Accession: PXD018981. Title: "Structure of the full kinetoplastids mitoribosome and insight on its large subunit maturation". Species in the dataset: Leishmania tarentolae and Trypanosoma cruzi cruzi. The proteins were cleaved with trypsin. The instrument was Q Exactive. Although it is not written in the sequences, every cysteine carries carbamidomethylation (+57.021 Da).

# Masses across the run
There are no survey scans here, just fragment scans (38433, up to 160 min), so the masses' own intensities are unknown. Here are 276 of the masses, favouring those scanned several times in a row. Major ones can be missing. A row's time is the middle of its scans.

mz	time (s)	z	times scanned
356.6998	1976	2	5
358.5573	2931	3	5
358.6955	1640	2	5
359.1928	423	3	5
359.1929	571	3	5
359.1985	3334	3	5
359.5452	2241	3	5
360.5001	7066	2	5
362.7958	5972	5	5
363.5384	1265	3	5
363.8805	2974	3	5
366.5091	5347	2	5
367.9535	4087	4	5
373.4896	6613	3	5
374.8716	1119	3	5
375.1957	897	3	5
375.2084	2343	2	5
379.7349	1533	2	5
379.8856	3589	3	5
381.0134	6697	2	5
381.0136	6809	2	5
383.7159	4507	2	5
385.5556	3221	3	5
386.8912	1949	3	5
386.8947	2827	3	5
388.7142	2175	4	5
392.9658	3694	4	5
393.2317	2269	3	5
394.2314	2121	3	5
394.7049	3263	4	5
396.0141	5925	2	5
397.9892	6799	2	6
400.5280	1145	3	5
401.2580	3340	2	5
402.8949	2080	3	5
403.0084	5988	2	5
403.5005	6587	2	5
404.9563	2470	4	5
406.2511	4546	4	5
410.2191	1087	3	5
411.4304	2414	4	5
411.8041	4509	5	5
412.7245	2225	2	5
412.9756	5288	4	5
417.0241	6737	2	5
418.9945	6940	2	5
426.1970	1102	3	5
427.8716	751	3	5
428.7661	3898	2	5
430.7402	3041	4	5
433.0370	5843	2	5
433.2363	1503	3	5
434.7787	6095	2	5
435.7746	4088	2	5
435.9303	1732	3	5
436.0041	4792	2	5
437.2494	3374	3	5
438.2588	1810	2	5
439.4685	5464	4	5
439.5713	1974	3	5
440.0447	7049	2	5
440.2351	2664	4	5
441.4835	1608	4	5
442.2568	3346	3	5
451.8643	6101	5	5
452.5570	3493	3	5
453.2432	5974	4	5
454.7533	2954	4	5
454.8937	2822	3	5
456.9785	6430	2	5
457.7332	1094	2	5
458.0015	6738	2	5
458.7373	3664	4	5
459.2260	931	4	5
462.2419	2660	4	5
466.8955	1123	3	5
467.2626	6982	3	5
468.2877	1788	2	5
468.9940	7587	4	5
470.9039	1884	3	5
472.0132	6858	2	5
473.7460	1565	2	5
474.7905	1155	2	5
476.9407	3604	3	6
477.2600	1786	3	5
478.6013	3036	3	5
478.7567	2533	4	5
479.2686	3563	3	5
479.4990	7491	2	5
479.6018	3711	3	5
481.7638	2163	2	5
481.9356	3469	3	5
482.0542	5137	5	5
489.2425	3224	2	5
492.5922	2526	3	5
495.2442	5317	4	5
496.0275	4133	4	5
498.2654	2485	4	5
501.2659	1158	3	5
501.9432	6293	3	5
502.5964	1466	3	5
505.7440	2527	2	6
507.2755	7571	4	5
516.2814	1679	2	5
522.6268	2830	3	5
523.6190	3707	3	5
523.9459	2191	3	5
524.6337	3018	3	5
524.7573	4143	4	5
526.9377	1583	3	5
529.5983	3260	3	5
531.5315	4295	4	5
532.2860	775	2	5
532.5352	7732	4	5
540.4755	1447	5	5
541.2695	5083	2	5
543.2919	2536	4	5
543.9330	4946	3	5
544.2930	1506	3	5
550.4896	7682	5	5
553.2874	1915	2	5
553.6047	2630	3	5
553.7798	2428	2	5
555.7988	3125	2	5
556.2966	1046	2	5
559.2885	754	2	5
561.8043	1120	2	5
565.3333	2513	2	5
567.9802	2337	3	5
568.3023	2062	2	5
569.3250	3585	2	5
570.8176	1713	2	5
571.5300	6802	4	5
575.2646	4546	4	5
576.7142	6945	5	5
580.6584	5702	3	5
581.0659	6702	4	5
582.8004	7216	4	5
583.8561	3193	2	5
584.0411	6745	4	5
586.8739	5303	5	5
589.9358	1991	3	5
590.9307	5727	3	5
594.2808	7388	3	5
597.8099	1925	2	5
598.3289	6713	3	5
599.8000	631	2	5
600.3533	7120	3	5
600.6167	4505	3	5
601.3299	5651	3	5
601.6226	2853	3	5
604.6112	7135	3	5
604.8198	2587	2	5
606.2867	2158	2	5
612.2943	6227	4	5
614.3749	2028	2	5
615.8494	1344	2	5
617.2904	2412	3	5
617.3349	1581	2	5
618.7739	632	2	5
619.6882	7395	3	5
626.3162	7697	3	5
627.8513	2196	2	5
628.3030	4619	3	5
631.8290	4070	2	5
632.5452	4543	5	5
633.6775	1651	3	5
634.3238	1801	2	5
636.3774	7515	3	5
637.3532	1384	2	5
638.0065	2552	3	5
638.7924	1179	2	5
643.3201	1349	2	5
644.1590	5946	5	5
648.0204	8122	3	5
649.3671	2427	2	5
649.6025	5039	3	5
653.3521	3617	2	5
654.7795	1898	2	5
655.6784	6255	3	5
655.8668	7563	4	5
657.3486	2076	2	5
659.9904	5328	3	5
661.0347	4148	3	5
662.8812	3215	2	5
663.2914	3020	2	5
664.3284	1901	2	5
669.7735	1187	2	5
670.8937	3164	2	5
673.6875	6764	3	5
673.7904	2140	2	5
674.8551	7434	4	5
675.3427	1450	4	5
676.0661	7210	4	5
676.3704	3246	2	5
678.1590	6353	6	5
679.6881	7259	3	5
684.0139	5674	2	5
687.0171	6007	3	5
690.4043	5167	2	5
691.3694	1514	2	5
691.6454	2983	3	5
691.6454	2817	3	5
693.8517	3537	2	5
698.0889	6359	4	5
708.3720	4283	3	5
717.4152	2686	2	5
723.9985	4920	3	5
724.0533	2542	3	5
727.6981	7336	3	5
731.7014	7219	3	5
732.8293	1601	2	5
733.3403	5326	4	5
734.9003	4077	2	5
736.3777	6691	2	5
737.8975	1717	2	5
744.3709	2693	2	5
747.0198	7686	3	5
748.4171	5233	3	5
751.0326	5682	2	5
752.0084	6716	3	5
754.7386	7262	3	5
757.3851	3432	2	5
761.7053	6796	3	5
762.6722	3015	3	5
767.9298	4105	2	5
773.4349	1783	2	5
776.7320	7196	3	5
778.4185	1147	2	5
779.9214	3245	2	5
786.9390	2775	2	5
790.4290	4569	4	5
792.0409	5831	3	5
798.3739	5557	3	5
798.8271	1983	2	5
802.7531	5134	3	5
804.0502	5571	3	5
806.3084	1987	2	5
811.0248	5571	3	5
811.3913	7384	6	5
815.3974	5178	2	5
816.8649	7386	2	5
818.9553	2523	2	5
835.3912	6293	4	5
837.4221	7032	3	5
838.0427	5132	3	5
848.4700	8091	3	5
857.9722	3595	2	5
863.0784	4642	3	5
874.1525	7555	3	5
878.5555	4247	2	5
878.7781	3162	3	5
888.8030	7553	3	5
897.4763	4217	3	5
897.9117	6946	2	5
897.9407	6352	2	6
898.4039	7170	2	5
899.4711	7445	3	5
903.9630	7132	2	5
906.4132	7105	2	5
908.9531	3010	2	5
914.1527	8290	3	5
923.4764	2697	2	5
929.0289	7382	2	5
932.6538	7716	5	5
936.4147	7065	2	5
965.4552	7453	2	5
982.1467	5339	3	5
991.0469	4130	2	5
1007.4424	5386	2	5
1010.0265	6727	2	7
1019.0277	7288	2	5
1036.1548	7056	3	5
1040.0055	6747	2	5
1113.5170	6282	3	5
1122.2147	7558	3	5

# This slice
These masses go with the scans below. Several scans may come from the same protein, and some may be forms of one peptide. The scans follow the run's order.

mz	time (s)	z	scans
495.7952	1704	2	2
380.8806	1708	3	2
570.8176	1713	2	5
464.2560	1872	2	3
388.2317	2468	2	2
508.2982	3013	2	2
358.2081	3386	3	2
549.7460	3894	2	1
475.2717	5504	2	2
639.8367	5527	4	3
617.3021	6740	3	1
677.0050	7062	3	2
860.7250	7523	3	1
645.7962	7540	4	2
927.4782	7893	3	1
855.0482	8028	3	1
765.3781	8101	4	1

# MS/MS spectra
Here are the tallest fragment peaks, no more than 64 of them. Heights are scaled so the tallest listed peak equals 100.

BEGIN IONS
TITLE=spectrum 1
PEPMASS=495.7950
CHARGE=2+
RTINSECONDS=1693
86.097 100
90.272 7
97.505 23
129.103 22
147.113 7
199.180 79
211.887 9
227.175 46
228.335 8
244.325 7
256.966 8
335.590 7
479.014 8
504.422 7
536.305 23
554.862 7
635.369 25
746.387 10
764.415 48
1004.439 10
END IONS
Fragment assignments: 147.113 y(1), 536.305 y(5), 635.369 y(6), 764.415 y(7), 227.175 b(2), 129.103 y(1)-H2O, 199.180 a(2), 86.097 imm(L/I)
Sequence: LLEVSSKSK, 99%
Protein: Uncharacterized protein (ECC02_003325, A0A7J6YAK2, Trypanosoma cruzi)

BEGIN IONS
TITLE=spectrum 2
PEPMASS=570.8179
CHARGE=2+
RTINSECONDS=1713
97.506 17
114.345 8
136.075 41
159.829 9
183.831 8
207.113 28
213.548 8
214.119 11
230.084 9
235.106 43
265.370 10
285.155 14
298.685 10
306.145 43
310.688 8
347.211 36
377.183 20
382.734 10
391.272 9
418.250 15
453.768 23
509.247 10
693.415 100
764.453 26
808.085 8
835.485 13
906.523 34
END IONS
Fragment assignments: 298.685 y(5)^2, 693.415 y(6), 347.211 y(6)^2, 764.453 y(7), 382.734 y(7)^2, 835.485 y(8), 418.250 y(8)^2, 906.523 y(9), 453.768 y(9)^2, 235.106 b(2), 306.145 b(3), 377.183 b(4), 207.113 a(2), 214.119 AAA internal, 285.155 AAAA internal, 136.075 imm(Y)
Sequence: YAAAAPHVKGR, 99%
Protein: Uncharacterized protein (ECC02_003325, A0A7J6YAK2, Trypanosoma cruzi)

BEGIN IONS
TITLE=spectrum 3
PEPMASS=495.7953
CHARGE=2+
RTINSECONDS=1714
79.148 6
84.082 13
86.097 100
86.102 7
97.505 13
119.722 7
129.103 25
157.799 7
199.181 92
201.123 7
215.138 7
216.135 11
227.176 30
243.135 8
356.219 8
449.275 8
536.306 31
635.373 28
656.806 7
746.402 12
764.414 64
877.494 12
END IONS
Same precursor as scan 1 and at about the same time. Shared peaks include scan 1's b(2), y(5), y(6) and y(7).
Fragment assignments: 449.275 y(4), 536.306 y(5), 635.373 y(6), 764.414 y(7), 877.494 y(8), 227.176 b(2), 356.219 b(3), 129.103 y(1)-H2O, 216.135 y(2)-H2O, 746.402 y(7)-H2O, 199.181 a(2), 215.138 LE-CO internal, 243.135 LE internal, 84.082 imm(K-NH3), 86.097 imm(L/I)
Sequence: LLEVSSKSK, 99%
Protein: Uncharacterized protein (ECC02_003325, A0A7J6YAK2, Trypanosoma cruzi)

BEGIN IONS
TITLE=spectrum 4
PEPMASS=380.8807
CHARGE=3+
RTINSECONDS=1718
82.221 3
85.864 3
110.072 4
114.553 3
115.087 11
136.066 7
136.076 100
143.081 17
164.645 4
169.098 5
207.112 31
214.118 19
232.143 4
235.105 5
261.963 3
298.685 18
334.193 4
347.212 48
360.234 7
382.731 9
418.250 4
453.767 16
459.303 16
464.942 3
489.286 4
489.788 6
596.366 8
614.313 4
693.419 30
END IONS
The same neutral mass as scan 2, at another charge and at about the same time. The peaks in common include scan 2's b(2), y(5)^2, y(6), y(6)^2, y(7)^2, y(8)^2 and y(9)^2.
Fragment assignments: 232.143 y(2), 360.234 y(3), 459.303 y(4), 596.366 y(5), 298.685 y(5)^2, 693.419 y(6), 347.212 y(6)^2, 382.731 y(7)^2, 418.250 y(8)^2, 453.767 y(9)^2, 489.286 y(10)^2, 235.105 b(2), 207.112 a(2), 115.087 AA-CO internal, 143.081 AA internal, 169.098 AP internal, 214.118 AAA internal, 110.072 imm(H), 136.076 imm(Y)
Sequence: YAAAAPHVKGR, 99%
Protein: Uncharacterized protein (ECC02_003325, A0A7J6YAK2, Trypanosoma cruzi)

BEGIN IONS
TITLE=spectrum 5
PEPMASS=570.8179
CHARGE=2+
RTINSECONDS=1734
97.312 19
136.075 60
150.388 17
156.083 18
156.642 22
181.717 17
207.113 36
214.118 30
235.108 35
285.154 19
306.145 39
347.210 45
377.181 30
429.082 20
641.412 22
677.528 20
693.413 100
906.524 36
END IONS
The same precursor as scan 2 and at about the same time. The peaks in common include scan 2's b(2), b(3), b(4), y(6), y(6)^2 and y(9).
Fragment assignments: 693.413 y(6), 347.210 y(6)^2, 906.524 y(9), 235.108 b(2), 306.145 b(3), 377.181 b(4), 207.113 a(2), 214.118 AAA internal, 285.154 AAAA internal, 136.075 imm(Y)
Sequence: YAAAAPHVKGR, 90%
Protein: Uncharacterized protein (ECC02_003325, A0A7J6YAK2, Trypanosoma cruzi)

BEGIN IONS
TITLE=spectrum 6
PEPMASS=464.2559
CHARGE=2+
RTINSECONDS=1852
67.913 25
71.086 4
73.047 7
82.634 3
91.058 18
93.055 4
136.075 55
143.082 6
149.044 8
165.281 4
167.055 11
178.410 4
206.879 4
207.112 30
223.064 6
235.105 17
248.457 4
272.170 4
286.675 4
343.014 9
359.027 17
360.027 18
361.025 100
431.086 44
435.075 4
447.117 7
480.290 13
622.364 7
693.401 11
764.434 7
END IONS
Against scan 2, this peptide measures about 213.12 Da lighter. The peaks in common include that scan's b(2). Shifted by that mass: that scan's y(6) to 480.290 (y(4) here), y(8) to 622.364 (y(6) here), y(9) to 693.401 (y(7) here).
Fragment assignments: 480.290 y(4), 622.364 y(6), 693.401 y(7), 764.434 y(8), 235.105 b(2), 207.112 a(2), 136.075 imm(Y)
Sequence: YAAAAPHVK, 99%
Protein: Uncharacterized protein (ECC02_003325, A0A7J6YAK2, Trypanosoma cruzi)

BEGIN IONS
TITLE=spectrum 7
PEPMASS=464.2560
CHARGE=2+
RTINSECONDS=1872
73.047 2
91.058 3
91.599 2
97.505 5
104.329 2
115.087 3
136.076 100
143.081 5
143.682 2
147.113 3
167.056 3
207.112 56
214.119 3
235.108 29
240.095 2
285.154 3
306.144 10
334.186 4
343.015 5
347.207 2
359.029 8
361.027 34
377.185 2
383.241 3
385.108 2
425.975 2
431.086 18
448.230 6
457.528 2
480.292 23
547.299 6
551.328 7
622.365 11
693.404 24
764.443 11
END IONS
The same precursor as scan 6 and at about the same time. The peaks in common include that scan's b(2), y(4), y(6), y(7) and y(8).
Fragment assignments: 147.113 y(1), 383.241 y(3), 480.292 y(4), 551.328 y(5), 622.365 y(6), 693.404 y(7), 347.207 y(7)^2, 764.443 y(8), 235.108 b(2), 306.144 b(3), 377.185 b(4), 207.112 a(2), 115.087 AA-CO internal, 143.081 AA internal, 214.119 AAA internal, 285.154 AAAA internal, 334.186 PHV internal, 136.076 imm(Y)
Sequence: YAAAAPHVK, 99%
Protein: Uncharacterized protein (ECC02_003325, A0A7J6YAK2, Trypanosoma cruzi)

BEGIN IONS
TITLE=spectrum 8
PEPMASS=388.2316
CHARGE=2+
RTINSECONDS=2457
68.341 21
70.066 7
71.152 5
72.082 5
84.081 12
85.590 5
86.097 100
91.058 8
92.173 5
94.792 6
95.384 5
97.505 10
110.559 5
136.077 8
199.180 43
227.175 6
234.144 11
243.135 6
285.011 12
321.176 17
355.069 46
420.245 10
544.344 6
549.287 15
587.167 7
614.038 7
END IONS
Against scan 1, the neutral mass is about 215.13 Da lighter. Shared peaks include that scan's b(2). Moved by the same mass: that scan's y(5) to 321.176 (y(3) here), y(6) to 420.245 (y(4) here), y(7) to 549.287 (y(5) here).
Fragment assignments: 234.144 y(2), 321.176 y(3), 420.245 y(4), 549.287 y(5), 227.175 b(2), 199.180 a(2), 243.135 LE internal, 72.082 imm(V), 84.081 imm(K-NH3), 86.097 imm(L/I)
Sequence: LLEVSSK, 95%
Protein: Uncharacterized protein (ECC02_003325, A0A7J6YAK2, Trypanosoma cruzi)

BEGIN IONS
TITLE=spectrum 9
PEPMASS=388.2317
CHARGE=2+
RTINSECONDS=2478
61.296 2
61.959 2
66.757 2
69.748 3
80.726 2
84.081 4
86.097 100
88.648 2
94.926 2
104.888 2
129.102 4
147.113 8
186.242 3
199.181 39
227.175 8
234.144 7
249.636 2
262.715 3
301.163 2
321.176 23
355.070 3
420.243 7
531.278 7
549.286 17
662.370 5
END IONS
Same precursor as scan 8 and at about the same time. Shared peaks include scan 8's b(2), y(2), y(3), y(4) and y(5).
Fragment assignments: 147.113 y(1), 234.144 y(2), 321.176 y(3), 420.243 y(4), 549.286 y(5), 662.370 y(6), 227.175 b(2), 129.102 y(1)-H2O, 531.278 y(5)-H2O, 199.181 a(2), 84.081 imm(K-NH3), 86.097 imm(L/I)
Sequence: LLEVSSK, 99%
Protein: Uncharacterized protein (ECC02_003325, A0A7J6YAK2, Trypanosoma cruzi)

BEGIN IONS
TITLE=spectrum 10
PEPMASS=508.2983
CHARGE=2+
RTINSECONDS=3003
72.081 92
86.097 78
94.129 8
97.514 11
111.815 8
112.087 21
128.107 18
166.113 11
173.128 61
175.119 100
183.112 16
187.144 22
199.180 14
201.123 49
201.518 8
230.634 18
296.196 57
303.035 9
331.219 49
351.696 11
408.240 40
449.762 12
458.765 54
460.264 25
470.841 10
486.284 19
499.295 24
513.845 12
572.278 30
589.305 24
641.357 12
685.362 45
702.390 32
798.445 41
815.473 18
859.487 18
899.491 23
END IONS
Fragment assignments: 175.119 y(1), 331.219 y(2), 460.264 y(3), 589.305 y(4), 702.390 y(5), 351.696 y(5)^2, 815.473 y(6), 408.240 y(6)^2, 458.765 y(7)^2, 201.123 b(2), 572.278 y(4)-NH3, 685.362 y(5)-NH3, 798.445 y(6)-NH3, 899.491 y(7)-NH3, 449.762 y(7)-H2O^2, 183.112 b(2)-H2O, 296.196 b(3)-H2O, 173.128 a(2), 499.295 prec-H2O^2, 72.081 imm(V), 86.097 imm(L/I), 112.087 imm(R-NH3)
Sequence: VTLLEERR, 99%
Protein: Uncharacterized protein (ECC02_003325, A0A7J6YAK2, Trypanosoma cruzi)

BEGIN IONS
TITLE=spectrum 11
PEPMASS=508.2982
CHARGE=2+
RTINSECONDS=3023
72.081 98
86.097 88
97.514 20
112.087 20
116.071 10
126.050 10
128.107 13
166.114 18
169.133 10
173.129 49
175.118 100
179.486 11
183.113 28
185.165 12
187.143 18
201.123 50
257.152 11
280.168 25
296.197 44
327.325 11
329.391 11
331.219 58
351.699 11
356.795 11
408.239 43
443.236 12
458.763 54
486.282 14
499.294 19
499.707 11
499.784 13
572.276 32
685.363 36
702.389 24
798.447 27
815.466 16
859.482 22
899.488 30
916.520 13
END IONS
The same precursor as scan 10 and at about the same time. Shared peaks include scan 10's b(2), y(1), y(2), y(5), y(5)^2, y(6), y(6)^2 and y(7)^2.
Fragment assignments: 175.118 y(1), 331.219 y(2), 702.389 y(5), 351.699 y(5)^2, 815.466 y(6), 408.239 y(6)^2, 916.520 y(7), 458.763 y(7)^2, 201.123 b(2), 443.236 y(3)-NH3, 572.276 y(4)-NH3, 685.363 y(5)-NH3, 798.447 y(6)-NH3, 899.488 y(7)-NH3, 183.113 b(2)-H2O, 296.197 b(3)-H2O, 173.129 a(2), 499.294 prec-H2O^2, 499.784 prec-NH3^2, 72.081 imm(V), 86.097 imm(L/I), 112.087 imm(R-NH3)
Sequence: VTLLEERR, 95%
Protein: Uncharacterized protein (ECC02_003325, A0A7J6YAK2, Trypanosoma cruzi)

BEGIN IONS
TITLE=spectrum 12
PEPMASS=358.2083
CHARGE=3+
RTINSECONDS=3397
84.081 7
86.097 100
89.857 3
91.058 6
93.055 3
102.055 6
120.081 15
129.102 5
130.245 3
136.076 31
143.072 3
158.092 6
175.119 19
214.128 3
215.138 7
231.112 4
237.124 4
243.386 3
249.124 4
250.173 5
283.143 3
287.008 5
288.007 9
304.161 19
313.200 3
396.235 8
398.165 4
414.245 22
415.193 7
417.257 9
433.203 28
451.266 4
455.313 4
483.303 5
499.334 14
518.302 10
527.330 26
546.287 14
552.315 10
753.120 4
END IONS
Fragment assignments: 175.119 y(1), 304.161 y(2), 433.203 y(3), 546.287 y(4), 214.128 b(2), 313.200 b(3), 414.245 b(4), 527.330 b(5), 158.092 y(1)-NH3, 415.193 y(3)-H2O, 396.235 b(4)-H2O, 499.334 a(5), 215.138 TL internal, 86.097 imm(L/I), 102.055 imm(E)
Sequence: GRVTLLEER, 99%
Protein: Uncharacterized protein (ECC02_003325, A0A7J6YAK2, Trypanosoma cruzi)

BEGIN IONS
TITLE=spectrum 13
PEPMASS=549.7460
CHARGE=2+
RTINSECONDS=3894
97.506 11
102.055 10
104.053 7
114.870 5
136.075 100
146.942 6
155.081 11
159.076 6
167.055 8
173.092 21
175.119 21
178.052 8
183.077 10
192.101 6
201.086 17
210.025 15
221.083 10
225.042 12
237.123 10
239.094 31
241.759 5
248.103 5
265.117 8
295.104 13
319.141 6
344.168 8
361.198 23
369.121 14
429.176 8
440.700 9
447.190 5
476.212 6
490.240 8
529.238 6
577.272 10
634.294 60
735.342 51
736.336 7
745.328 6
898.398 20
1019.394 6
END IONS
Fragment assignments: 175.119 y(1), 361.198 y(2), 490.240 y(3), 577.272 y(4), 634.294 y(5), 735.342 y(6), 898.398 y(7), 201.086 b(2), 344.168 y(2)-NH3, 440.700 y(7)-H2O^2, 183.077 b(2)-H2O, 447.190 b(4)-H2O, 102.055 a(1), 173.092 a(2), 159.076 TG internal, 237.123 YT-CO internal, 265.117 YT internal, 136.075 imm(Y)
Sequence: EAYTGSEWR, 99%
Protein: Uncharacterized protein (ECC02_003325, A0A7J6YAK2, Trypanosoma cruzi)

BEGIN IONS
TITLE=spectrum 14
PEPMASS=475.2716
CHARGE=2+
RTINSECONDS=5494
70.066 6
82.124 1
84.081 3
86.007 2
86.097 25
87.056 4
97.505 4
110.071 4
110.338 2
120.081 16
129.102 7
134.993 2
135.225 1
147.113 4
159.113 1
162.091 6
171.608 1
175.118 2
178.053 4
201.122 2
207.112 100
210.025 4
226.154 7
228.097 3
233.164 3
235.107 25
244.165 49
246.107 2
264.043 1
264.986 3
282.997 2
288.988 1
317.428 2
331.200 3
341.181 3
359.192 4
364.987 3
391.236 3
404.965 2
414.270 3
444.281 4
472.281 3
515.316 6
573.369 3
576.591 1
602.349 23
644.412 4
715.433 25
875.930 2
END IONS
Fragment assignments: 147.113 y(1), 244.165 y(2), 414.270 y(4), 515.316 y(5), 602.349 y(6), 715.433 y(7), 235.107 b(2), 129.102 y(1)-H2O, 226.154 y(2)-H2O, 207.112 a(2), 201.122 LS internal, 228.097 STG-H2O internal, 246.107 STG internal, 359.192 LSTG internal, 70.066 imm(P), 84.081 imm(K-NH3), 86.097 imm(L/I), 120.081 imm(F)
Sequence: SFLSTGLPK, 99%
Protein: Uncharacterized protein (ECC02_003325, A0A7J6YAK2, Trypanosoma cruzi)

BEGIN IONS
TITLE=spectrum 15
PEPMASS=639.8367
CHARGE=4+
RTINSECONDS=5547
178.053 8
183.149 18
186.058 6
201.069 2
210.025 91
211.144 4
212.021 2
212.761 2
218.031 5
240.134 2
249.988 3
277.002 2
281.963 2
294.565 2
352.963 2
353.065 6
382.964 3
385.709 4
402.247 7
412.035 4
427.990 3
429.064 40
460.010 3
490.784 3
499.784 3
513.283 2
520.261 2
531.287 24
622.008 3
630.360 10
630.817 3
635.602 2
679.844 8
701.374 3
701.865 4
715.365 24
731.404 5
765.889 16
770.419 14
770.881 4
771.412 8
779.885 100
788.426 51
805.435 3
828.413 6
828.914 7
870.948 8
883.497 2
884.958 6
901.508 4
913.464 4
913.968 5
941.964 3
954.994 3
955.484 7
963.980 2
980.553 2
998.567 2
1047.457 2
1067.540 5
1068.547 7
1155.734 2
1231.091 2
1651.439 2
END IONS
Fragment assignments: 402.247 y(3), 531.287 y(4), 630.360 y(5), 731.404 y(6), 788.426 y(7), 901.508 y(8), 998.567 y(9), 499.784 y(9)^2, 770.419 b(8), 385.709 b(8)^2, 679.844 b(13)^2, 715.365 b(14)^2, 779.885 b(15)^2, 520.261 b(15)^3, 828.413 b(16)^2, 884.958 b(17)^2, 913.464 b(18)^2, 963.980 b(19)^2, 513.283 y(4)-H2O, 883.497 y(8)-H2O, 980.553 y(9)-H2O, 490.784 y(9)-H2O^2, 770.881 b(15)-H2O^2, 954.994 b(19)-H2O^2, 955.484 b(19)-NH3^2, 183.149 PI-CO internal, 211.144 PI internal, 828.914 b(16)^2 isotope, 913.968 b(18)^2 isotope
Sequence: LLRGGGSEMDRSVAEPIGTVEQVR, 90%
Protein: Uncharacterized protein (ECC02_003325, A0A7J6YAK2, Trypanosoma cruzi)

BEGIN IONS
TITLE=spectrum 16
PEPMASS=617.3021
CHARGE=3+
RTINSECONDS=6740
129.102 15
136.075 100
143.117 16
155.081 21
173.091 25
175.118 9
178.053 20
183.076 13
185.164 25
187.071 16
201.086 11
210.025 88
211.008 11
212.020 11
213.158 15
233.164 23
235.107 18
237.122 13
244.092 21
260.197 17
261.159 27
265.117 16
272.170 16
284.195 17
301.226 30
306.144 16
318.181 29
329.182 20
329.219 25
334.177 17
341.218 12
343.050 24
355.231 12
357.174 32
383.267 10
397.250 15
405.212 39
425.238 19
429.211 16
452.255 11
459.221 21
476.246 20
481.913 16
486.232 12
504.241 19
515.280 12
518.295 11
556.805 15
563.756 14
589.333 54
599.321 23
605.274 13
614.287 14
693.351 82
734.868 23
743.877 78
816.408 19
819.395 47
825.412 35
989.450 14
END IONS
Fragment assignments: 260.197 y(2), 397.250 y(3), 556.805 y(8)^2, 693.351 y(11)^2, 743.877 y(12)^2, 825.412 y(13)^2, 201.086 b(2), 605.274 b(10)^2, 129.102 y(1)-H2O, 734.868 y(12)-H2O^2, 816.408 y(13)-H2O^2, 183.076 b(2)-H2O, 173.091 a(2), 136.075 imm(Y)
Sequence: EAYTGSEWREMLHLK, 99%
Protein: Uncharacterized protein (ECC02_003325, A0A7J6YAK2, Trypanosoma cruzi)

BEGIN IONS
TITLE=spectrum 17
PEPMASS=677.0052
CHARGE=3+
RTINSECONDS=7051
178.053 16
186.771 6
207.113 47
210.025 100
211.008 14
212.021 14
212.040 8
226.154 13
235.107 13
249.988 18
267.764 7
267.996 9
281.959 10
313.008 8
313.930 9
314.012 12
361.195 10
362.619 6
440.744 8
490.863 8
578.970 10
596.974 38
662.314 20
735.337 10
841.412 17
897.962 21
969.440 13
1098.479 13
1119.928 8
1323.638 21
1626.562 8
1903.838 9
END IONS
Fragment assignments: 361.195 y(2), 735.337 y(6), 969.440 y(8), 1098.479 y(9), 1323.638 y(11), 662.314 y(11)^2, 841.412 y(15)^2, 897.962 y(16)^2, 235.107 b(2), 207.113 a(2)
Sequence: SFLSTGLPKEAYTGSEWR, 90%
Protein: Uncharacterized protein (ECC02_003325, A0A7J6YAK2, Trypanosoma cruzi)

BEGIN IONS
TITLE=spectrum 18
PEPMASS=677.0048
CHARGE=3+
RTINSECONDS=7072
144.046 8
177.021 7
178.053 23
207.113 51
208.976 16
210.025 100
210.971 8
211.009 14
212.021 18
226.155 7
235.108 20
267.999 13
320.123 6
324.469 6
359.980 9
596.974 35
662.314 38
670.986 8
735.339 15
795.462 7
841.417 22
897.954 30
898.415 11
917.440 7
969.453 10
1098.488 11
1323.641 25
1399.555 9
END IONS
The same precursor as scan 17 and at about the same time. Shared peaks include that scan's b(2), y(6), y(8), y(9), y(11), y(11)^2, y(15)^2 and y(16)^2.
Fragment assignments: 735.339 y(6), 898.415 y(7), 969.453 y(8), 1098.488 y(9), 1323.641 y(11), 662.314 y(11)^2, 841.417 y(15)^2, 897.954 y(16)^2, 235.108 b(2), 207.113 a(2), 226.155 PK internal
Sequence: SFLSTGLPKEAYTGSEWR, 90%
Protein: Uncharacterized protein (ECC02_003325, A0A7J6YAK2, Trypanosoma cruzi)

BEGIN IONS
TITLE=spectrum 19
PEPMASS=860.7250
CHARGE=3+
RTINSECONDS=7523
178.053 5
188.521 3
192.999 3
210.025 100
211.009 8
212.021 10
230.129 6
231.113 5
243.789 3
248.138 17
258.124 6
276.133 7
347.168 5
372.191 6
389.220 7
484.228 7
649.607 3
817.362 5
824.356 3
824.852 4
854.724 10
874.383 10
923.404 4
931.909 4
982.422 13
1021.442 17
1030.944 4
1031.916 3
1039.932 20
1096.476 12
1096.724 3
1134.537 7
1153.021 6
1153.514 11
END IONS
Fragment assignments: 347.168 y(3), 484.228 y(4), 817.362 y(7), 874.383 y(8), 1021.442 y(9), 1134.537 y(10), 824.356 y(14)^2, 931.909 y(16)^2, 982.422 y(17)^2, 1039.932 y(18)^2, 1096.476 y(19)^2, 1153.021 y(20)^2, 276.133 b(2), 389.220 b(3), 258.124 b(2)-H2O, 372.191 b(3)-NH3, 248.138 a(2), 854.724 prec-H2O^3, 824.852 y(14)^2 isotope, 1153.514 y(20)^2 isotope
Sequence: QFILDTTNESCHLFGGFEHGDR, 99%
Protein: Uncharacterized protein (ECC02_003325, A0A7J6YAK2, Trypanosoma cruzi)

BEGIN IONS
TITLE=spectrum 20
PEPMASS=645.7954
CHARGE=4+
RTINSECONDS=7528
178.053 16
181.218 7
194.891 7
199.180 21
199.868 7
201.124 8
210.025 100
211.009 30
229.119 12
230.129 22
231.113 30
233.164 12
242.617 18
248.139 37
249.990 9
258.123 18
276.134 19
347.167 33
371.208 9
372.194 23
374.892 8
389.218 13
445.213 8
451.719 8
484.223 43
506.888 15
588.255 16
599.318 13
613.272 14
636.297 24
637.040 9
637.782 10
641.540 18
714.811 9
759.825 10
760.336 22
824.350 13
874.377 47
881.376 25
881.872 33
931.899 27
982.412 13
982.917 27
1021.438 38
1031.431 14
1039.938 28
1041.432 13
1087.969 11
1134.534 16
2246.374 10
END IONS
Same neutral mass as scan 19, at another charge and at about the same time. The peaks in common include scan 19's y(4), y(8), y(9), y(10), y(14)^2, y(16)^2, y(17)^2 and y(18)^2.
Fragment assignments: 347.167 y(3), 484.223 y(4), 242.617 y(4)^2, 613.272 y(5), 760.336 y(6), 874.377 y(8), 1021.438 y(9), 1134.534 y(10), 636.297 y(11)^2, 759.825 y(13)^2, 506.888 y(13)^3, 824.350 y(14)^2, 881.376 y(15)^2, 931.899 y(16)^2, 982.412 y(17)^2, 1039.938 y(18)^2, 276.134 b(2), 389.218 b(3), 1031.431 y(18)-NH3^2, 1087.969 y(19)-NH3^2, 258.123 b(2)-H2O, 371.208 b(3)-H2O, 372.194 b(3)-NH3, 599.318 b(5)-H2O, 714.811 b(12)-H2O^2, 248.139 a(2), 641.540 prec-NH3^4, 201.124 LD-CO internal, 229.119 LD internal, 881.872 y(15)^2 isotope, 982.917 y(17)^2 isotope
Sequence: QFILDTTNESCHLFGGFEHGDR, 99%
Protein: Uncharacterized protein (ECC02_003325, A0A7J6YAK2, Trypanosoma cruzi)

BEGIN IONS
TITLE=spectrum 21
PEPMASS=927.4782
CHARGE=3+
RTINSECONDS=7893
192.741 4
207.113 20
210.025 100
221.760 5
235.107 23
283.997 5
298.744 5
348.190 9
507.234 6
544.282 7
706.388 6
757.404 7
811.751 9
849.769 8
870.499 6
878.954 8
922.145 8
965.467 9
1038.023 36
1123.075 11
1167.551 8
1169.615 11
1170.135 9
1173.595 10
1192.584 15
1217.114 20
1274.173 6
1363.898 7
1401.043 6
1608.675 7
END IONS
Against scan 17, this peptide measures about 751.42 Da heavier. Recurring here: scan 17's b(2). Shifted by that mass, divided by the ion's charge: that scan's y(11)^2 to 1038.023 (y(17)^2 here), y(15)^2 to 1217.114 (y(21)^2 here).
Fragment assignments: 1038.023 y(17)^2, 1123.075 y(19)^2, 1173.595 y(20)^2, 1217.114 y(21)^2, 811.751 y(21)^3, 235.107 b(2), 348.190 b(3), 1192.584 b(21)^2, 207.113 a(2)
Sequence: SFLSTGLPKEAYTGSEWREMLHLK, 90%
Protein: Uncharacterized protein (ECC02_003325, A0A7J6YAK2, Trypanosoma cruzi)

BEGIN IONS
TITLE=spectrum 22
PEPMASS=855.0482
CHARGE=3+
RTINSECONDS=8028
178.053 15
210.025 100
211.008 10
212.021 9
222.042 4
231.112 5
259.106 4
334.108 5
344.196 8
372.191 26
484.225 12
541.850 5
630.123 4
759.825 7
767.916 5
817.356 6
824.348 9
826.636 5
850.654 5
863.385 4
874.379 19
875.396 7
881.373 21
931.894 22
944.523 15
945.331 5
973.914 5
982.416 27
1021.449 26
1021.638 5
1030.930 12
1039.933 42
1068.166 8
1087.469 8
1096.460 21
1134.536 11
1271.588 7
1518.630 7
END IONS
Compared with scan 20, the neutral mass is about 17.03 Da lighter. Recurring here: scan 20's y(9), y(10), y(13)^2, y(14)^2, y(15)^2, y(16)^2, y(17)^2 and y(18)^2. Shifted by that mass: that scan's b(2) to 259.106, b(3) to 372.191.
Fragment assignments: 484.225 y(4), 817.356 y(7), 874.379 y(8), 1021.449 y(9), 1134.536 y(10), 1271.588 y(11), 759.825 y(13)^2, 824.348 y(14)^2, 881.373 y(15)^2, 931.894 y(16)^2, 982.416 y(17)^2, 1039.933 y(18)^2, 1096.460 y(19)^2, 259.106 b(2), 372.191 b(3), 973.914 y(17)-NH3^2, 1030.930 y(18)-H2O^2, 1087.469 y(19)-H2O^2, 231.112 a(2), 344.196 a(3)
Sequence: [Gln->pyro-Glu]-QFILDTTNESCHLFGGFEHGDR, 99%
Protein: Uncharacterized protein (ECC02_003325, A0A7J6YAK2, Trypanosoma cruzi)

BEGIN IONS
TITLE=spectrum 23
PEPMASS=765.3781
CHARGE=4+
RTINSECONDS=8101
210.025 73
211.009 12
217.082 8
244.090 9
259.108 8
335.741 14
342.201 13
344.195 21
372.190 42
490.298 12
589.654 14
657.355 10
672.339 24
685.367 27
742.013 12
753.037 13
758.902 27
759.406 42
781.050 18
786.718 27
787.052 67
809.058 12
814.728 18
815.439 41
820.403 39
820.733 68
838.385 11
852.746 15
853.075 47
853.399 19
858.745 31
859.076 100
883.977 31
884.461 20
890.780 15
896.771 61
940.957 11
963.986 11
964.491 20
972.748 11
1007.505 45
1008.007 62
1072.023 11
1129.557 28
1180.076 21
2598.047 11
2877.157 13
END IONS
Compared with scan 22, the neutral mass is about 495.36 Da heavier. Recurring here: scan 22's b(2) and b(3). Shifted by that mass, divided by the ion's charge: that scan's y(13)^2 to 1007.505 (y(17)^2 here), y(14)^2 to 1072.023 (y(18)^2 here).
Fragment assignments: 335.741 y(5)^2, 490.298 y(8)^2, 685.367 y(12)^2, 758.902 y(13)^2, 815.439 y(14)^2, 883.977 y(15)^2, 589.654 y(15)^3, 963.986 y(16)^2, 1007.505 y(17)^2, 1072.023 y(18)^2, 753.037 y(19)^3, 786.718 y(20)^3, 820.403 y(21)^3, 858.745 y(22)^3, 259.108 b(2), 372.190 b(3), 344.195 a(3), 342.201 ILD internal, 759.406 y(13)^2 isotope, 787.052 y(20)^3 isotope, 820.733 y(21)^3 isotope, 964.491 y(16)^2 isotope, 1008.007 y(17)^2 isotope
Sequence: [Gln->pyro-Glu]-QFILDTTNESCHLFGGFEHGDRLLIR, 99%
Protein: Uncharacterized protein (ECC02_003325, A0A7J6YAK2, Trypanosoma cruzi)

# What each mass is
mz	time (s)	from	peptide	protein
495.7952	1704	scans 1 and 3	LLEVSSKSK	Uncharacterized protein (A0A7J6YAK2)
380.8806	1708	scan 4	YAAAAPHVKGR	Uncharacterized protein (A0A7J6YAK2)
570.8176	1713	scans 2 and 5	YAAAAPHVKGR	Uncharacterized protein (A0A7J6YAK2)
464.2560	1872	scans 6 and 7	YAAAAPHVK	Uncharacterized protein (A0A7J6YAK2)
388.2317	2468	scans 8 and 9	LLEVSSK	Uncharacterized protein (A0A7J6YAK2)
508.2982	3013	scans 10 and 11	VTLLEERR	Uncharacterized protein (A0A7J6YAK2)
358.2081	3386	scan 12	GRVTLLEER	Uncharacterized protein (A0A7J6YAK2)
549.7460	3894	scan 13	EAYTGSEWR	Uncharacterized protein (A0A7J6YAK2)
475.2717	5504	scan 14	SFLSTGLPK	Uncharacterized protein (A0A7J6YAK2)
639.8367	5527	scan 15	LLRGGGSEMDRSVAEPIGTVEQVR	Uncharacterized protein (A0A7J6YAK2)
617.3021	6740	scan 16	EAYTGSEWREMLHLK	Uncharacterized protein (A0A7J6YAK2)
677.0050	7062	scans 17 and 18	SFLSTGLPKEAYTGSEWR	Uncharacterized protein (A0A7J6YAK2)
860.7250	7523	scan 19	QFILDTTNESCHLFGGFEHGDR	Uncharacterized protein (A0A7J6YAK2)
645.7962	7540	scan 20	QFILDTTNESCHLFGGFEHGDR	Uncharacterized protein (A0A7J6YAK2)
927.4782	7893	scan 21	SFLSTGLPKEAYTGSEWREMLHLK	Uncharacterized protein (A0A7J6YAK2)
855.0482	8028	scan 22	[Gln->pyro-Glu]-QFILDTTNESCHLFGGFEHGDR	Uncharacterized protein (A0A7J6YAK2)
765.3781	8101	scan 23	[Gln->pyro-Glu]-QFILDTTNESCHLFGGFEHGDRLLIR	Uncharacterized protein (A0A7J6YAK2)

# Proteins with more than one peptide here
- Scans 1, 2, 3, 4, 5, 6, 7, 8, 9, 10, 11, 12, 13, 14, 15, 16, 17, 18, 19, 20, 21, 22 and 23: 14 peptides of Uncharacterized protein (ECC02_003325, A0A7J6YAK2, Trypanosoma cruzi). These scans cover residues 552-575, 599-607, 677-702, 776-794 and 818-841 of its 1827 residues.